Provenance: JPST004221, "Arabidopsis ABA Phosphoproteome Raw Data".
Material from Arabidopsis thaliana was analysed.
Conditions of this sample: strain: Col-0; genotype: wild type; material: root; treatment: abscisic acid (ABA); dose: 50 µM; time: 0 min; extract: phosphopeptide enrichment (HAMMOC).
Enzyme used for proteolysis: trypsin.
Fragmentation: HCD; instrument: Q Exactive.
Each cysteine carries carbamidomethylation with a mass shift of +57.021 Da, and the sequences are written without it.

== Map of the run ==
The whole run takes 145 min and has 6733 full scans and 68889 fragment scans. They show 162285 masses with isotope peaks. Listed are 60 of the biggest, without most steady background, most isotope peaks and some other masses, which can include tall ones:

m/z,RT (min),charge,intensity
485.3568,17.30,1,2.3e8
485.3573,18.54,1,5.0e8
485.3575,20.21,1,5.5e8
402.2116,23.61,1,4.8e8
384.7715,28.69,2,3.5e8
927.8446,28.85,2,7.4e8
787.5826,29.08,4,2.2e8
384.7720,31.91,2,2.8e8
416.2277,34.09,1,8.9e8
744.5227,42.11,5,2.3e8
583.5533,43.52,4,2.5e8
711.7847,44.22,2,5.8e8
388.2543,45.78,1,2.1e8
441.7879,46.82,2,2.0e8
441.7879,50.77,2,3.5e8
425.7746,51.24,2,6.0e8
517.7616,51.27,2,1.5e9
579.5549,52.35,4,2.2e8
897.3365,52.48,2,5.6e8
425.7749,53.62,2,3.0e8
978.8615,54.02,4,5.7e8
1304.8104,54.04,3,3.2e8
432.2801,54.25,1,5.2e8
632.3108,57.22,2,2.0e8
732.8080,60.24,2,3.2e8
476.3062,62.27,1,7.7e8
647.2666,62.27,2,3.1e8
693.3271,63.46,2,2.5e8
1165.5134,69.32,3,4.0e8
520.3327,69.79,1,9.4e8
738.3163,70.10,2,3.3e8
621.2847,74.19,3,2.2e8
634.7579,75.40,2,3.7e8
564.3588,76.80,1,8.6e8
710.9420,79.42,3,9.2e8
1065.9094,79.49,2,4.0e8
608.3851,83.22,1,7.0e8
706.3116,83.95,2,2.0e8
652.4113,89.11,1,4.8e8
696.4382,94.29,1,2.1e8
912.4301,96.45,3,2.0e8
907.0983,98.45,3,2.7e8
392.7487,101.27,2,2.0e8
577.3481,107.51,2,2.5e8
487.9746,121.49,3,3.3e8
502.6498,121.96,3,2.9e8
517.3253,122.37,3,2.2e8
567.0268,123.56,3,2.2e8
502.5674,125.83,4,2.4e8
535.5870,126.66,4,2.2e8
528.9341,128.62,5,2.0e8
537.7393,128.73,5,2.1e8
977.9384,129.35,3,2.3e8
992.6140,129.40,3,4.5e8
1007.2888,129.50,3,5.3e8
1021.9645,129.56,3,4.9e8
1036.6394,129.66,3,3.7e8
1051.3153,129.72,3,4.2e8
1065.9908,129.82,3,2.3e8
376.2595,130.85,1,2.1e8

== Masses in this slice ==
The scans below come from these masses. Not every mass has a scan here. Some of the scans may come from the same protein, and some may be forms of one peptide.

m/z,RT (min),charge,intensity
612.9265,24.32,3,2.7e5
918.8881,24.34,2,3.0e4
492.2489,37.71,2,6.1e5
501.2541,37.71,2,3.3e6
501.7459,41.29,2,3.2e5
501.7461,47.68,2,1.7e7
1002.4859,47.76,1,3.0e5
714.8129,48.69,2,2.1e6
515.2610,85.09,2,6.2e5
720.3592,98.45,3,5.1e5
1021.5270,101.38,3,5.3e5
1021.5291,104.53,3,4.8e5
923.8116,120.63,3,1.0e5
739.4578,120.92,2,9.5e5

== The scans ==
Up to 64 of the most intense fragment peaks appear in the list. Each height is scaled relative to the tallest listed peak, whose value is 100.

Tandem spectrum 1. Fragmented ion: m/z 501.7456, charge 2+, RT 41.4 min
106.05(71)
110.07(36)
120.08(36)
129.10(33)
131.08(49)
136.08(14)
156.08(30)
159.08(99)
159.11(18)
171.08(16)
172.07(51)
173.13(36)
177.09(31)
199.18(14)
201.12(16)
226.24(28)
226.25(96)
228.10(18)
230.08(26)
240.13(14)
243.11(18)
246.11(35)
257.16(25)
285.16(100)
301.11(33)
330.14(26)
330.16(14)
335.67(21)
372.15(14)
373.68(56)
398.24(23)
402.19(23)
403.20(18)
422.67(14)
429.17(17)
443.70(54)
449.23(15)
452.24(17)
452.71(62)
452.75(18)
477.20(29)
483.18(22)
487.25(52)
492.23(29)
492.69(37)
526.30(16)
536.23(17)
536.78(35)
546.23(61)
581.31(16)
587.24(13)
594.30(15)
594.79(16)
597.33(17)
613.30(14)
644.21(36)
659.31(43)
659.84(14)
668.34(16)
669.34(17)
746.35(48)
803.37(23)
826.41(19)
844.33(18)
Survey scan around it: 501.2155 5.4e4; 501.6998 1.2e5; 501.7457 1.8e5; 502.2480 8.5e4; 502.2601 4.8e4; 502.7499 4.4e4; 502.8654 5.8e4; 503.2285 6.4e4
Proposed peptide: NGLLQANN[+0.9840]AS
Est. probability: 60%
Alternative assignments: NGLLQAN[+0.9840]NAS, probability 35%
From: Hypersensitive-induced response protein 3 (HIR3, Q9SRH6)
Peak annotations (first sequence): 106.05: y1; 159.08: y2-H2O; 172.07: b2; 177.09: y2; 257.16: a3; 285.16: b3; 301.11: internal ANN[+0.9840]; 372.15: internal ANN[+0.9840]A; 398.24: b4; 429.17: internal QANN[+0.9840]; 526.30: b5; 587.24: y6-H2O; 597.33: b6; 826.41: b8

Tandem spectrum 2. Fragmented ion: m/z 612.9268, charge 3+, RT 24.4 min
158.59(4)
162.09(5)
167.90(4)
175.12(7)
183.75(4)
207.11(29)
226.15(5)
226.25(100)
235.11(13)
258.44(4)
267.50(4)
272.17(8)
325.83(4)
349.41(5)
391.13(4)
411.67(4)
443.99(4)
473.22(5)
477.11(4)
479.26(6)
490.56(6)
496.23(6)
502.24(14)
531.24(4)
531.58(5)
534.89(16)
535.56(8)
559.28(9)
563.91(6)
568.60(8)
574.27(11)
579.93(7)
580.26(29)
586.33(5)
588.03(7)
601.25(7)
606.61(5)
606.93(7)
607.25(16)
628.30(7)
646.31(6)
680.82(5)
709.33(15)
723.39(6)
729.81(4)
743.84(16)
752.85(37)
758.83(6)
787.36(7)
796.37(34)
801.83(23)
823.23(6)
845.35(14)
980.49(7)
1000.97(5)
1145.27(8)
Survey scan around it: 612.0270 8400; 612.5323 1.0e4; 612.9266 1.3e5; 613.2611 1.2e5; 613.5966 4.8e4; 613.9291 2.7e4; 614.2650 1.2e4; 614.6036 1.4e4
Proposed peptide: FSSGS[+79.9663]SSHQEHNSLPR
Est. probability: 85%
Alternative assignments: FSSGSS[+79.9663]SHQEHNSLPR, probability 5%
From: Transcription factor bHLH129 (BHLH129, Q9ZW81)
Peak annotations (first sequence): 175.12: y1; 207.11: a2; 235.11: b2; 272.17: y2; 534.89: y14+++; 559.28: y9++; 563.91: y15+++; 580.26: parent-H3PO4+++; 586.33: y5; 606.93: parent-H2O+++; 607.25: parent-NH3+++; 646.31: y11++; 680.82: y12-H3PO4++; 709.33: y13-H3PO4++; 723.39: y6; 729.81: y12++; 752.85: y14-H3PO4++; 796.37: y15-H3PO4++; 801.83: y14++; 845.35: y15++; 980.49: y8

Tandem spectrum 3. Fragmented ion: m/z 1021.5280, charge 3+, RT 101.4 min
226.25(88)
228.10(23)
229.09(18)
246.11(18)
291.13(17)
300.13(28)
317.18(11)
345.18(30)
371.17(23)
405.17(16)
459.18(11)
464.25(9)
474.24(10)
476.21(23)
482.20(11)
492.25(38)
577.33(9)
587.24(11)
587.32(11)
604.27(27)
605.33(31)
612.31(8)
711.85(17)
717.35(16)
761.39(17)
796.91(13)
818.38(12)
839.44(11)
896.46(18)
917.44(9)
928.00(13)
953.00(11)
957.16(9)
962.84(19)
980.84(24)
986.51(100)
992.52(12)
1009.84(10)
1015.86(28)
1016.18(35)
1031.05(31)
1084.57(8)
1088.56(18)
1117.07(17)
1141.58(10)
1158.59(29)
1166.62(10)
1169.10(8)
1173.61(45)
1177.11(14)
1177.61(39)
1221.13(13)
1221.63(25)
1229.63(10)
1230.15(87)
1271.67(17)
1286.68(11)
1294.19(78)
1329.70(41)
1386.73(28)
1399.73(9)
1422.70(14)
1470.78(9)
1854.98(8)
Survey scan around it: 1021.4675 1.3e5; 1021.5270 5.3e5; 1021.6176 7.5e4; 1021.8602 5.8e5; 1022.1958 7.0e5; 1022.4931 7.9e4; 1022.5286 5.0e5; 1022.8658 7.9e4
Proposed peptide: SSAVFIPHGPGAVSDVAAQIRN[+0.9840]GLLQANNAS
Est. probability: 98%
From: Hypersensitive-induced response protein 3 (HIR3, Q9SRH6)
Peak annotations: 228.10: b3-H2O; 229.09: internal NN; 246.11: b3; 291.13: y3; 300.13: internal ANN; 317.18: a4; 345.18: b4; 371.17: internal ANNA; 405.17: y4; 459.18: y5-NH3; 464.25: a5; 474.24: b5-H2O; 476.21: y5; 492.25: b5; 577.33: a6; 587.24: y6-NH3; 587.32: b6-H2O; 604.27: y6; 605.33: b6; 711.85: b15++; 717.35: y7; 761.39: b16++; 796.91: b17++; 839.44: b8; 896.46: b9; 953.00: b20++; 1031.05: b21++; 1088.56: b22++; 1117.07: b23++; 1158.59: y11; 1173.61: b24++; 1229.63: y25++; 1230.15: b25++; 1271.67: y12; 1294.19: b26++; 1329.70: b27++; 1386.73: b28++; 1399.73: y13; 1422.70: b15; 1470.78: y14

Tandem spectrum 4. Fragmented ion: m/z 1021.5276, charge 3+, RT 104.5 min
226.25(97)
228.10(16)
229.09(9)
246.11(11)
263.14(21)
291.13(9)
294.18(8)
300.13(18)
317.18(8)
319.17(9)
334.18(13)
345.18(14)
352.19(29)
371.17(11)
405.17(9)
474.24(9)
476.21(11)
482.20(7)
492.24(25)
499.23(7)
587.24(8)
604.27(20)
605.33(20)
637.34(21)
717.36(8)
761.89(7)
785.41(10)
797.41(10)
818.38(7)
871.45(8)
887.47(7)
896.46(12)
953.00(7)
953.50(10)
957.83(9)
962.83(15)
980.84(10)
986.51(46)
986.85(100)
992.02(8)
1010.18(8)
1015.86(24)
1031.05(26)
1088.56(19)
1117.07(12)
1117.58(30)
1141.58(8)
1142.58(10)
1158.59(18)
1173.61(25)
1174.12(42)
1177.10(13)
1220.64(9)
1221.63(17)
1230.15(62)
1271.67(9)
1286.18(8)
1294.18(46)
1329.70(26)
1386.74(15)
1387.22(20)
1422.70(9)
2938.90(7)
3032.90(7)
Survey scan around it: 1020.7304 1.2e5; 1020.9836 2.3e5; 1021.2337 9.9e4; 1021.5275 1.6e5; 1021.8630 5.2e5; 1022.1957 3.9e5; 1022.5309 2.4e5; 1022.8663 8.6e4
The same precursor as scan 3, but 3 min later. Recurring here: scan 3's b28++, y3, y4, y5, y6, y7, y11 and y12.
Proposed peptide: SSAVFIPHGPGAVSDVAAQIRN[+0.9840]GLLQANNAS
Est. probability: 99%
From: Hypersensitive-induced response protein 3 (HIR3, Q9SRH6)
Peak annotations: 228.10: b3-H2O; 229.09: internal NN; 246.11: b3; 291.13: y3; 300.13: internal ANN; 317.18: a4; 345.18: b4; 371.17: internal ANNA; 405.17: y4; 474.24: b5-H2O; 476.21: y5; 492.24: b5; 587.24: y6-NH3; 604.27: y6; 605.33: b6; 717.36: y7; 887.47: y9; 896.46: b9; 953.00: b20++; 953.50: b20++ M+1; 1015.86: parent-NH3+++; 1031.05: b21++; 1088.56: b22++; 1117.07: b23++; 1117.58: b23++ M+1; 1158.59: y11; 1173.61: b24++; 1174.12: b24++ M+1; 1220.64: b13; 1221.63: b25-NH3++; 1230.15: b25++; 1271.67: y12; 1286.18: y26++; 1294.18: b26++; 1329.70: b27++; 1386.74: b28++; 1422.70: b15

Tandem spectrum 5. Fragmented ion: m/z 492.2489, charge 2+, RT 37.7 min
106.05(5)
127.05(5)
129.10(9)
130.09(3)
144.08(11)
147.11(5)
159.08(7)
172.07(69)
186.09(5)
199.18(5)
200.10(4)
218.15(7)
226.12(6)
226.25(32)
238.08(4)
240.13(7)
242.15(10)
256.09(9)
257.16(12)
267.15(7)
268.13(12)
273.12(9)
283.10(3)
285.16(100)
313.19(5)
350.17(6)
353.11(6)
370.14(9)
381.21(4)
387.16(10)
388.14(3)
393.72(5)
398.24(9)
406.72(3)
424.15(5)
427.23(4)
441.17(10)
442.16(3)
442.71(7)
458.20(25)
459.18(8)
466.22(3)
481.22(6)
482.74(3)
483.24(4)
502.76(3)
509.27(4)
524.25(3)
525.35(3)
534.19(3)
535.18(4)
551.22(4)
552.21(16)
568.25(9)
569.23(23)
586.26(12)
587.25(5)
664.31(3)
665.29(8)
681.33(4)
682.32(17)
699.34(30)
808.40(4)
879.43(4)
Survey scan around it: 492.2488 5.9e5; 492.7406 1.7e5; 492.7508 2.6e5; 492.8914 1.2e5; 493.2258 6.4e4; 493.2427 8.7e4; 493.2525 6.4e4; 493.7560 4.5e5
Proposed peptide: NGLLQANNAS[-18.0106]
Est. probability: 85%
From: Hypersensitive-induced response protein 3 (HIR3, Q9SRH6)
Peak annotations: 144.08: a2; 159.08: y2; 172.07: b2; 186.09: internal AN; 200.10: internal QA; 242.15: internal LQ; 256.09: y3-NH3; 257.16: a3; 267.15: b3-H2O; 268.13: b3-NH3; 273.12: y3; 285.16: b3; 313.19: internal LQA; 370.14: y4-NH3; 381.21: b4-NH3; 387.16: y4; 398.24: b4; 427.23: internal LQAN; 441.17: y5-NH3; 458.20: y5; 483.24: parent-H2O++; 509.27: b5-NH3; 568.25: y6-H2O; 569.23: y6-NH3; 586.26: y6; 681.33: y7-H2O; 682.32: y7-NH3; 699.34: y7; 808.40: b8-NH3; 879.43: b9-NH3

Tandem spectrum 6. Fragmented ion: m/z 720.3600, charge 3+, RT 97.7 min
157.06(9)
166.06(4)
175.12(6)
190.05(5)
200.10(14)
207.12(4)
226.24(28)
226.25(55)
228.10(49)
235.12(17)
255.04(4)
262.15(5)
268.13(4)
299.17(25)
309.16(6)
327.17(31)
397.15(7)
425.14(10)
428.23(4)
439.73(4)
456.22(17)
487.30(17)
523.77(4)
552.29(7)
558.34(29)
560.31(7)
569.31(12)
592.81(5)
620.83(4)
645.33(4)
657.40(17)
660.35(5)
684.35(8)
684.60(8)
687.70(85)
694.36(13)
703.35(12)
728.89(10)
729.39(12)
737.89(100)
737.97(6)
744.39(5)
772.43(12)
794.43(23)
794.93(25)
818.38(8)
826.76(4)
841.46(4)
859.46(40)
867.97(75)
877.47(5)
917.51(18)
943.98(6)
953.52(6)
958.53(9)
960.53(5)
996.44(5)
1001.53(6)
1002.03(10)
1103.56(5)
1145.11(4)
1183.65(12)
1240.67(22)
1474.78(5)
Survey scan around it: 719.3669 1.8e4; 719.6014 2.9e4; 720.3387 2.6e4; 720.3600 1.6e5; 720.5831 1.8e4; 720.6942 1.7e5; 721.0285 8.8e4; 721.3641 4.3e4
Proposed peptide: SS[+79.9663]AVFIPHGPGAVSDVAAQIR
Est. probability: 65%
Alternative assignments: S[+79.9663]SAVFIPHGPGAVSDVAAQIR, probability 35%
From: Hypersensitive-induced response protein 3 (HIR3, Q9SRH6)
Peak annotations (first sequence): 157.06: b2-H3PO4; 175.12: y1; 200.10: internal AQ; 207.12: internal PH-CO; 228.10: b3-H3PO4; 235.12: internal PH; 255.04: b2; 327.17: b4-H3PO4; 397.15: a4; 425.14: b4; 439.73: b9-H3PO4++; 487.30: y4; 552.29: b12-H3PO4++; 558.34: y5; 620.83: y13++; 645.33: b14-H3PO4++; 657.40: y6; 687.70: parent-H3PO4+++; 728.89: y15-H2O++; 729.39: y15-NH3++; 737.89: y15++; 772.43: y7; 794.43: y16++; 794.93: y16++ M+1; 841.46: y8-H2O; 859.46: y8; 867.97: y17++; 917.51: y18++; 943.98: b20-H3PO4++; 958.53: y9; 1103.56: b12-H3PO4; 1183.65: y12; 1240.67: y13; 1474.78: y15

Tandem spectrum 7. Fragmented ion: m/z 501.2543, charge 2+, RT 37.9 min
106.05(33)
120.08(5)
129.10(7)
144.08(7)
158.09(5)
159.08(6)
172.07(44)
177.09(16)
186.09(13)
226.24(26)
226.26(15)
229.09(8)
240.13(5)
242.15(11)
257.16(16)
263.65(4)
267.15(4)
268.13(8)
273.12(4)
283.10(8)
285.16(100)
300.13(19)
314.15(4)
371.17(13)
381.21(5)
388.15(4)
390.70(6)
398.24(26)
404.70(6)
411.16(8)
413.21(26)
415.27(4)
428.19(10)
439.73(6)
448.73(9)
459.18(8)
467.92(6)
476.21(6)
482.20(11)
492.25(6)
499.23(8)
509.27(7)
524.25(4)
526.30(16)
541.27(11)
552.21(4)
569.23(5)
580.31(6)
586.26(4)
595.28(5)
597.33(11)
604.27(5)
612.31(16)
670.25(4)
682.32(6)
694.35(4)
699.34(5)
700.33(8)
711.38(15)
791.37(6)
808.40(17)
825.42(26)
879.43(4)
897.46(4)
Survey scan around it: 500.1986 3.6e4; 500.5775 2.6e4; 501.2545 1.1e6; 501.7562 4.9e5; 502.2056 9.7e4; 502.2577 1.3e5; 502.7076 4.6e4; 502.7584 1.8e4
Against scan 5, the neutral mass is about 18.01 Da heavier. Recurring here: scan 5's b2, b3 and b4. Moved by the same mass: that scan's y2 to 177.09, y5 to 476.21, y6 to 604.27.
Proposed peptide: NGLLQANNAS
Est. probability: 99%
From: Hypersensitive-induced response protein 3 (HIR3, Q9SRH6)
Peak annotations: 106.05: y1; 144.08: a2; 158.09: internal AN-CO; 159.08: y2-H2O; 172.07: b2; 177.09: y2; 186.09: internal AN; 229.09: internal NN; 242.15: internal LQ; 257.16: a3; 267.15: b3-H2O; 268.13: b3-NH3; 273.12: y3-H2O; 285.16: b3; 300.13: internal ANN; 314.15: internal QAN; 371.17: internal ANNA; 381.21: b4-NH3; 388.15: y4-NH3; 398.24: b4; 428.19: internal QANN; 459.18: y5-NH3; 476.21: y5; 492.25: parent-H2O++; 509.27: b5-NH3; 526.30: b5; 580.31: b6-NH3; 586.26: y6-H2O; 597.33: b6; 604.27: y6; 694.35: b7-NH3; 699.34: y7-H2O; 700.33: y7-NH3; 711.38: b7; 808.40: b8-NH3; 825.42: b8; 879.43: b9-NH3

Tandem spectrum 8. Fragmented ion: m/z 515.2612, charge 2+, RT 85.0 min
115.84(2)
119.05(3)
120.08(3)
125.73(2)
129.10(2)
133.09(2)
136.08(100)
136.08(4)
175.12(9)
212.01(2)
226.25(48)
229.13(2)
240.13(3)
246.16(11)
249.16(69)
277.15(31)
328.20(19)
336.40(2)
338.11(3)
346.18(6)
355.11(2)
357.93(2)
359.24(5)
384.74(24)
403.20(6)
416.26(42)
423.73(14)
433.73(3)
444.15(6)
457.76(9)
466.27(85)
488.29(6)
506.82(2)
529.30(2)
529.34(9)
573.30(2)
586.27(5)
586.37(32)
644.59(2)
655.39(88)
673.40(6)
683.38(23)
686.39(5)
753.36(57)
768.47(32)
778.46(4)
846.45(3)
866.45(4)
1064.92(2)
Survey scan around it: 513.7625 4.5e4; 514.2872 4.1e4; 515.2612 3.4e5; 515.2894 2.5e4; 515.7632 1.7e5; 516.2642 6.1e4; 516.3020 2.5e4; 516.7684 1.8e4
Proposed peptide: YLS[+79.9663]GLGIAR
Est. probability: 99%
From: Hypersensitive-induced response protein 3 (HIR3, Q9SRH6) (or a close relative)
Peak annotations: 136.08: immonium Y; 175.12: y1; 229.13: y2-NH3; 246.16: y2; 249.16: a2; 277.15: b2; 328.20: y7-H3PO4++; 338.11: internal LS[+79.9663]G; 346.18: b3-H3PO4; 359.24: y3; 384.74: y8-H3PO4++; 403.20: b4-H3PO4; 416.26: y4; 433.73: y8++; 444.15: b3; 466.27: parent-H3PO4++; 529.34: y5; 573.30: b6-H3PO4; 586.37: y6; 655.39: y7-H3PO4; 686.39: b7-H3PO4; 753.36: y7; 768.47: y8-H3PO4; 866.45: y8

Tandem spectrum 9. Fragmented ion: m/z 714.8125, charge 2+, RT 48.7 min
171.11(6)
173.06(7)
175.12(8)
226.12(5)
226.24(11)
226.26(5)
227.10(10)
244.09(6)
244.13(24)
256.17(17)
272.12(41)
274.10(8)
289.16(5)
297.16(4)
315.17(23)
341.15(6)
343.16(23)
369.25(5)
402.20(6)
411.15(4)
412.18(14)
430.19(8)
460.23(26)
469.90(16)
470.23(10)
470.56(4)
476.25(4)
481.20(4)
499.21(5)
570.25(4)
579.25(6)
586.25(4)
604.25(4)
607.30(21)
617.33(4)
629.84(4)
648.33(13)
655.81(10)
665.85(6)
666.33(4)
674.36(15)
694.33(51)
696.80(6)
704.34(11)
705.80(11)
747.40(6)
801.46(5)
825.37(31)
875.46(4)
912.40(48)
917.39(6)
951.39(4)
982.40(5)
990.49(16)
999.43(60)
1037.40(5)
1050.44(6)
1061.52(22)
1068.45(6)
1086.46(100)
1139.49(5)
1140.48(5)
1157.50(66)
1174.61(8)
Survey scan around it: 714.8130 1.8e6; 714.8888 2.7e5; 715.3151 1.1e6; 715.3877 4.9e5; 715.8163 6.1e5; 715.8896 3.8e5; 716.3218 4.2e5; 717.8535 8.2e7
Proposed peptide: N[+0.9840]GVASSSMSFGNNR
Est. probability: 99%
From: Transcription factor bHLH129 (BHLH129, Q9ZW81)
Peak annotations: 171.11: internal VA; 173.06: b2; 175.12: y1; 244.13: a3; 272.12: b3; 289.16: y2; 315.17: a4; 343.16: b4; 402.20: a5; 412.18: b5-H2O; 430.19: b5; 460.23: y4; 499.21: b6-H2O; 570.25: y11-H2O++; 579.25: y11++; 586.25: b7-H2O; 604.25: b7; 607.30: y5; 694.33: y6; 705.80: parent-H2O++; 825.37: y7; 912.40: y8; 951.39: b10-H2O; 982.40: y9-NH3; 999.43: y9; 1068.45: y10-H2O; 1086.46: y10; 1139.49: y11-H2O; 1157.50: y11

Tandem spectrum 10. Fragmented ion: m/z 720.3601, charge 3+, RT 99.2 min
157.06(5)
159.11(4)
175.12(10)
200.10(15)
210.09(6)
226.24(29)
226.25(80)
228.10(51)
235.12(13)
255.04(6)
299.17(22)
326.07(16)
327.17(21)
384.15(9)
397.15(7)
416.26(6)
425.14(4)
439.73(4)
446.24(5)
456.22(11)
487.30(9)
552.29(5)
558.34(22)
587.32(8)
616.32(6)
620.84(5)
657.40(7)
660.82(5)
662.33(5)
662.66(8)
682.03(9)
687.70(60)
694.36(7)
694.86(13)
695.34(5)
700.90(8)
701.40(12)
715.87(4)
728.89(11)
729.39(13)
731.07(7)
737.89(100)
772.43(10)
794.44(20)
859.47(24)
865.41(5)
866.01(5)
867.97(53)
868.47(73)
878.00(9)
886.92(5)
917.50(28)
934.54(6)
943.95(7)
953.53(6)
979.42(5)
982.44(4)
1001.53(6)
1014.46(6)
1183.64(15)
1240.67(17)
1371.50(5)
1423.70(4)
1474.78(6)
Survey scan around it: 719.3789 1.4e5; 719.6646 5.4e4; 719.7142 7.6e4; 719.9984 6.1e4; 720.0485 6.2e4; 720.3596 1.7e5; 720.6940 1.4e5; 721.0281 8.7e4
Proposed peptide: SS[+79.9663]AVFIPHGPGAVSDVAAQIR
Est. probability: 65%
Alternative assignments: S[+79.9663]SAVFIPHGPGAVSDVAAQIR, probability 30%
From: Hypersensitive-induced response protein 3 (HIR3, Q9SRH6)
Peak annotations (first sequence): 157.06: b2-H3PO4; 175.12: y1; 200.10: internal AQ; 228.10: b3-H3PO4; 235.12: internal PH; 255.04: b2; 326.07: b3; 327.17: b4-H3PO4; 397.15: a4; 416.26: y3; 425.14: b4; 439.73: b9-H3PO4++; 487.30: y4; 552.29: b12-H3PO4++; 558.34: y5; 587.32: b6-H3PO4; 620.84: y13++; 657.40: y6; 687.70: parent-H3PO4+++; 728.89: y15-H2O++; 729.39: y15-H2O++ M+1; 737.89: y15++; 772.43: y7; 794.44: y16++; 859.47: y8; 867.97: y17++; 868.47: y17++ M+1; 917.50: y18++; 1183.64: y12; 1240.67: y13; 1474.78: y15

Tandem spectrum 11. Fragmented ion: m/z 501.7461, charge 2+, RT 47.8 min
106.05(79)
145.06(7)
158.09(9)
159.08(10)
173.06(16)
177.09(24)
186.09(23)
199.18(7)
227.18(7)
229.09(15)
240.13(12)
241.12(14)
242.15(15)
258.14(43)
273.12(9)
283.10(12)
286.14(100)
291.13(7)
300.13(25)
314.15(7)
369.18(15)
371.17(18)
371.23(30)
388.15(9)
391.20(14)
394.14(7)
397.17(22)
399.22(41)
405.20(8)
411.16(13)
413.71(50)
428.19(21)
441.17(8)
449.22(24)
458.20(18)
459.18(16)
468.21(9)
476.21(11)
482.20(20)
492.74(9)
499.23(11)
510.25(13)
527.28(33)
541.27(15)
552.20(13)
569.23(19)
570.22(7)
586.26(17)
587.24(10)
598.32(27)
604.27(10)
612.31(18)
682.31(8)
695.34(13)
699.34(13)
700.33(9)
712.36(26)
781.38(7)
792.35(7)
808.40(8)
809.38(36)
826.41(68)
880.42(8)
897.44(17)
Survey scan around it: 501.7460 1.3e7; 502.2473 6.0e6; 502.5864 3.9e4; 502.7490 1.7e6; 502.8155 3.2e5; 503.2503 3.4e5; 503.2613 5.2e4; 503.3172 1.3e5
Compared with scan 7, this peptide measures about 0.98 Da heavier. Recurring here: that scan's y1, y2, y5 and y6. Shifted by that mass: scan 7's b2 to 173.06, b3 to 286.14, b4 to 399.22, b5 to 527.28, b6 to 598.32.
Proposed peptide: N[+0.9840]GLLQANNAS
Est. probability: 98%
From: Hypersensitive-induced response protein 3 (HIR3, Q9SRH6)
Peak annotations: 106.05: y1; 145.06: a2; 158.09: internal AN-CO; 159.08: y2-H2O; 173.06: b2; 177.09: y2; 186.09: internal AN; 199.18: internal LL-CO; 227.18: internal LL; 229.09: internal NN; 242.15: internal LQ; 258.14: a3; 273.12: y3-H2O; 286.14: b3; 291.13: y3; 300.13: internal ANN; 314.15: internal QAN; 371.17: internal ANNA; 371.23: a4; 388.15: y4-NH3; 399.22: b4; 428.19: internal QANN; 458.20: y5-H2O; 459.18: y5-NH3; 476.21: y5; 492.74: parent-H2O++; 510.25: b5-NH3; 527.28: b5; 586.26: y6-H2O; 587.24: y6-NH3; 598.32: b6; 604.27: y6; 695.34: b7-NH3; 699.34: y7-H2O; 700.33: y7-NH3; 712.36: b7; 808.40: b8-H2O; 809.38: b8-NH3; 826.41: b8; 880.42: b9-NH3; 897.44: b9

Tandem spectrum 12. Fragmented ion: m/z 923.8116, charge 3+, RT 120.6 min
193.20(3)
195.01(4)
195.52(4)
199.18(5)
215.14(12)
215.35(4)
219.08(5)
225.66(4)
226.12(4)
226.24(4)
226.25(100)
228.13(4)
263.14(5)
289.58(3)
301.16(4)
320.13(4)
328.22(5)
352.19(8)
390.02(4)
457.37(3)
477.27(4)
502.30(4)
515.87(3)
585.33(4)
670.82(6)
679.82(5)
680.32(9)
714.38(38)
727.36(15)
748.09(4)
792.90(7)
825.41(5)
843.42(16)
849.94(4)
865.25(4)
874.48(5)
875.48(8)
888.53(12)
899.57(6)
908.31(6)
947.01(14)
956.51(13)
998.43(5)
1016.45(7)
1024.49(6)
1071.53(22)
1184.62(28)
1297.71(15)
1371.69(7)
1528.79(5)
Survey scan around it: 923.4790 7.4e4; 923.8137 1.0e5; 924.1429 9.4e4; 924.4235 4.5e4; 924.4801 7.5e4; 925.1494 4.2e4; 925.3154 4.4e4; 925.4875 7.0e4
Proposed peptide: AM[+15.9949]TAYGYEILQTLIIDIEPDQQVK picked at isotope +1
Est. probability: 90%
From: Hypersensitive-induced response protein 3 (HIR3, Q9SRH6)
Peak annotations: 219.08: b2; 320.13: b3; 328.22: internal TLI; 502.30: y4; 714.38: y6; 825.41: y7-H2O; 843.42: y7; 956.51: y8; 998.43: b9-H2O; 1016.45: b9; 1071.53: y9; 1184.62: y10; 1297.71: y11

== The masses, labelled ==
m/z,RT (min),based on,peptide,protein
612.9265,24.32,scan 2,FSSGS[+79.9663]SSHQEHNSLPR (site uncertain),BHLH129
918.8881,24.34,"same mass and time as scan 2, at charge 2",FSSGS[+79.9663]SSHQEHNSLPR (site uncertain),BHLH129
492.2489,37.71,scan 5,NGLLQANNAS[-18.0106],HIR3
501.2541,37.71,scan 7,NGLLQANNAS,HIR3
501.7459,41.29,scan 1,NGLLQANN[+0.9840]AS (site uncertain),HIR3
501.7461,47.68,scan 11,N[+0.9840]GLLQANNAS,HIR3
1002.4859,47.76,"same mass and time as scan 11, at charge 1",N[+0.9840]GLLQANNAS,HIR3
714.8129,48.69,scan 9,N[+0.9840]GVASSSMSFGNNR,BHLH129
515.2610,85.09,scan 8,YLS[+79.9663]GLGIAR,HIR3 (or a close relative)
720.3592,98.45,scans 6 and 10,SS[+79.9663]AVFIPHGPGAVSDVAAQIR (site uncertain),HIR3
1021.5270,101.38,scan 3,SSAVFIPHGPGAVSDVAAQIRN[+0.9840]GLLQANNAS,HIR3
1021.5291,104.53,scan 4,SSAVFIPHGPGAVSDVAAQIRN[+0.9840]GLLQANNAS,HIR3
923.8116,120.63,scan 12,AM[+15.9949]TAYGYEILQTLIIDIEPDQQVK picked at isotope +1,HIR3
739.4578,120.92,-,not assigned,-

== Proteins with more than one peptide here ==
- Scans 1, 3, 4, 5, 6, 7, 8, 10, 11 and 12: 5 peptides of Hypersensitive-induced response protein 3 (HIR3, Q9SRH6). These scans cover residues 135-158, 197-205 and 255-285 of its 285 residues. 1 of the peptides could also come from a close relative.
- Scans 2 and 9: 2 peptides of Transcription factor bHLH129 (BHLH129, Q9ZW81). These scans cover residues 132-147 and 159-172 of its 297 residues.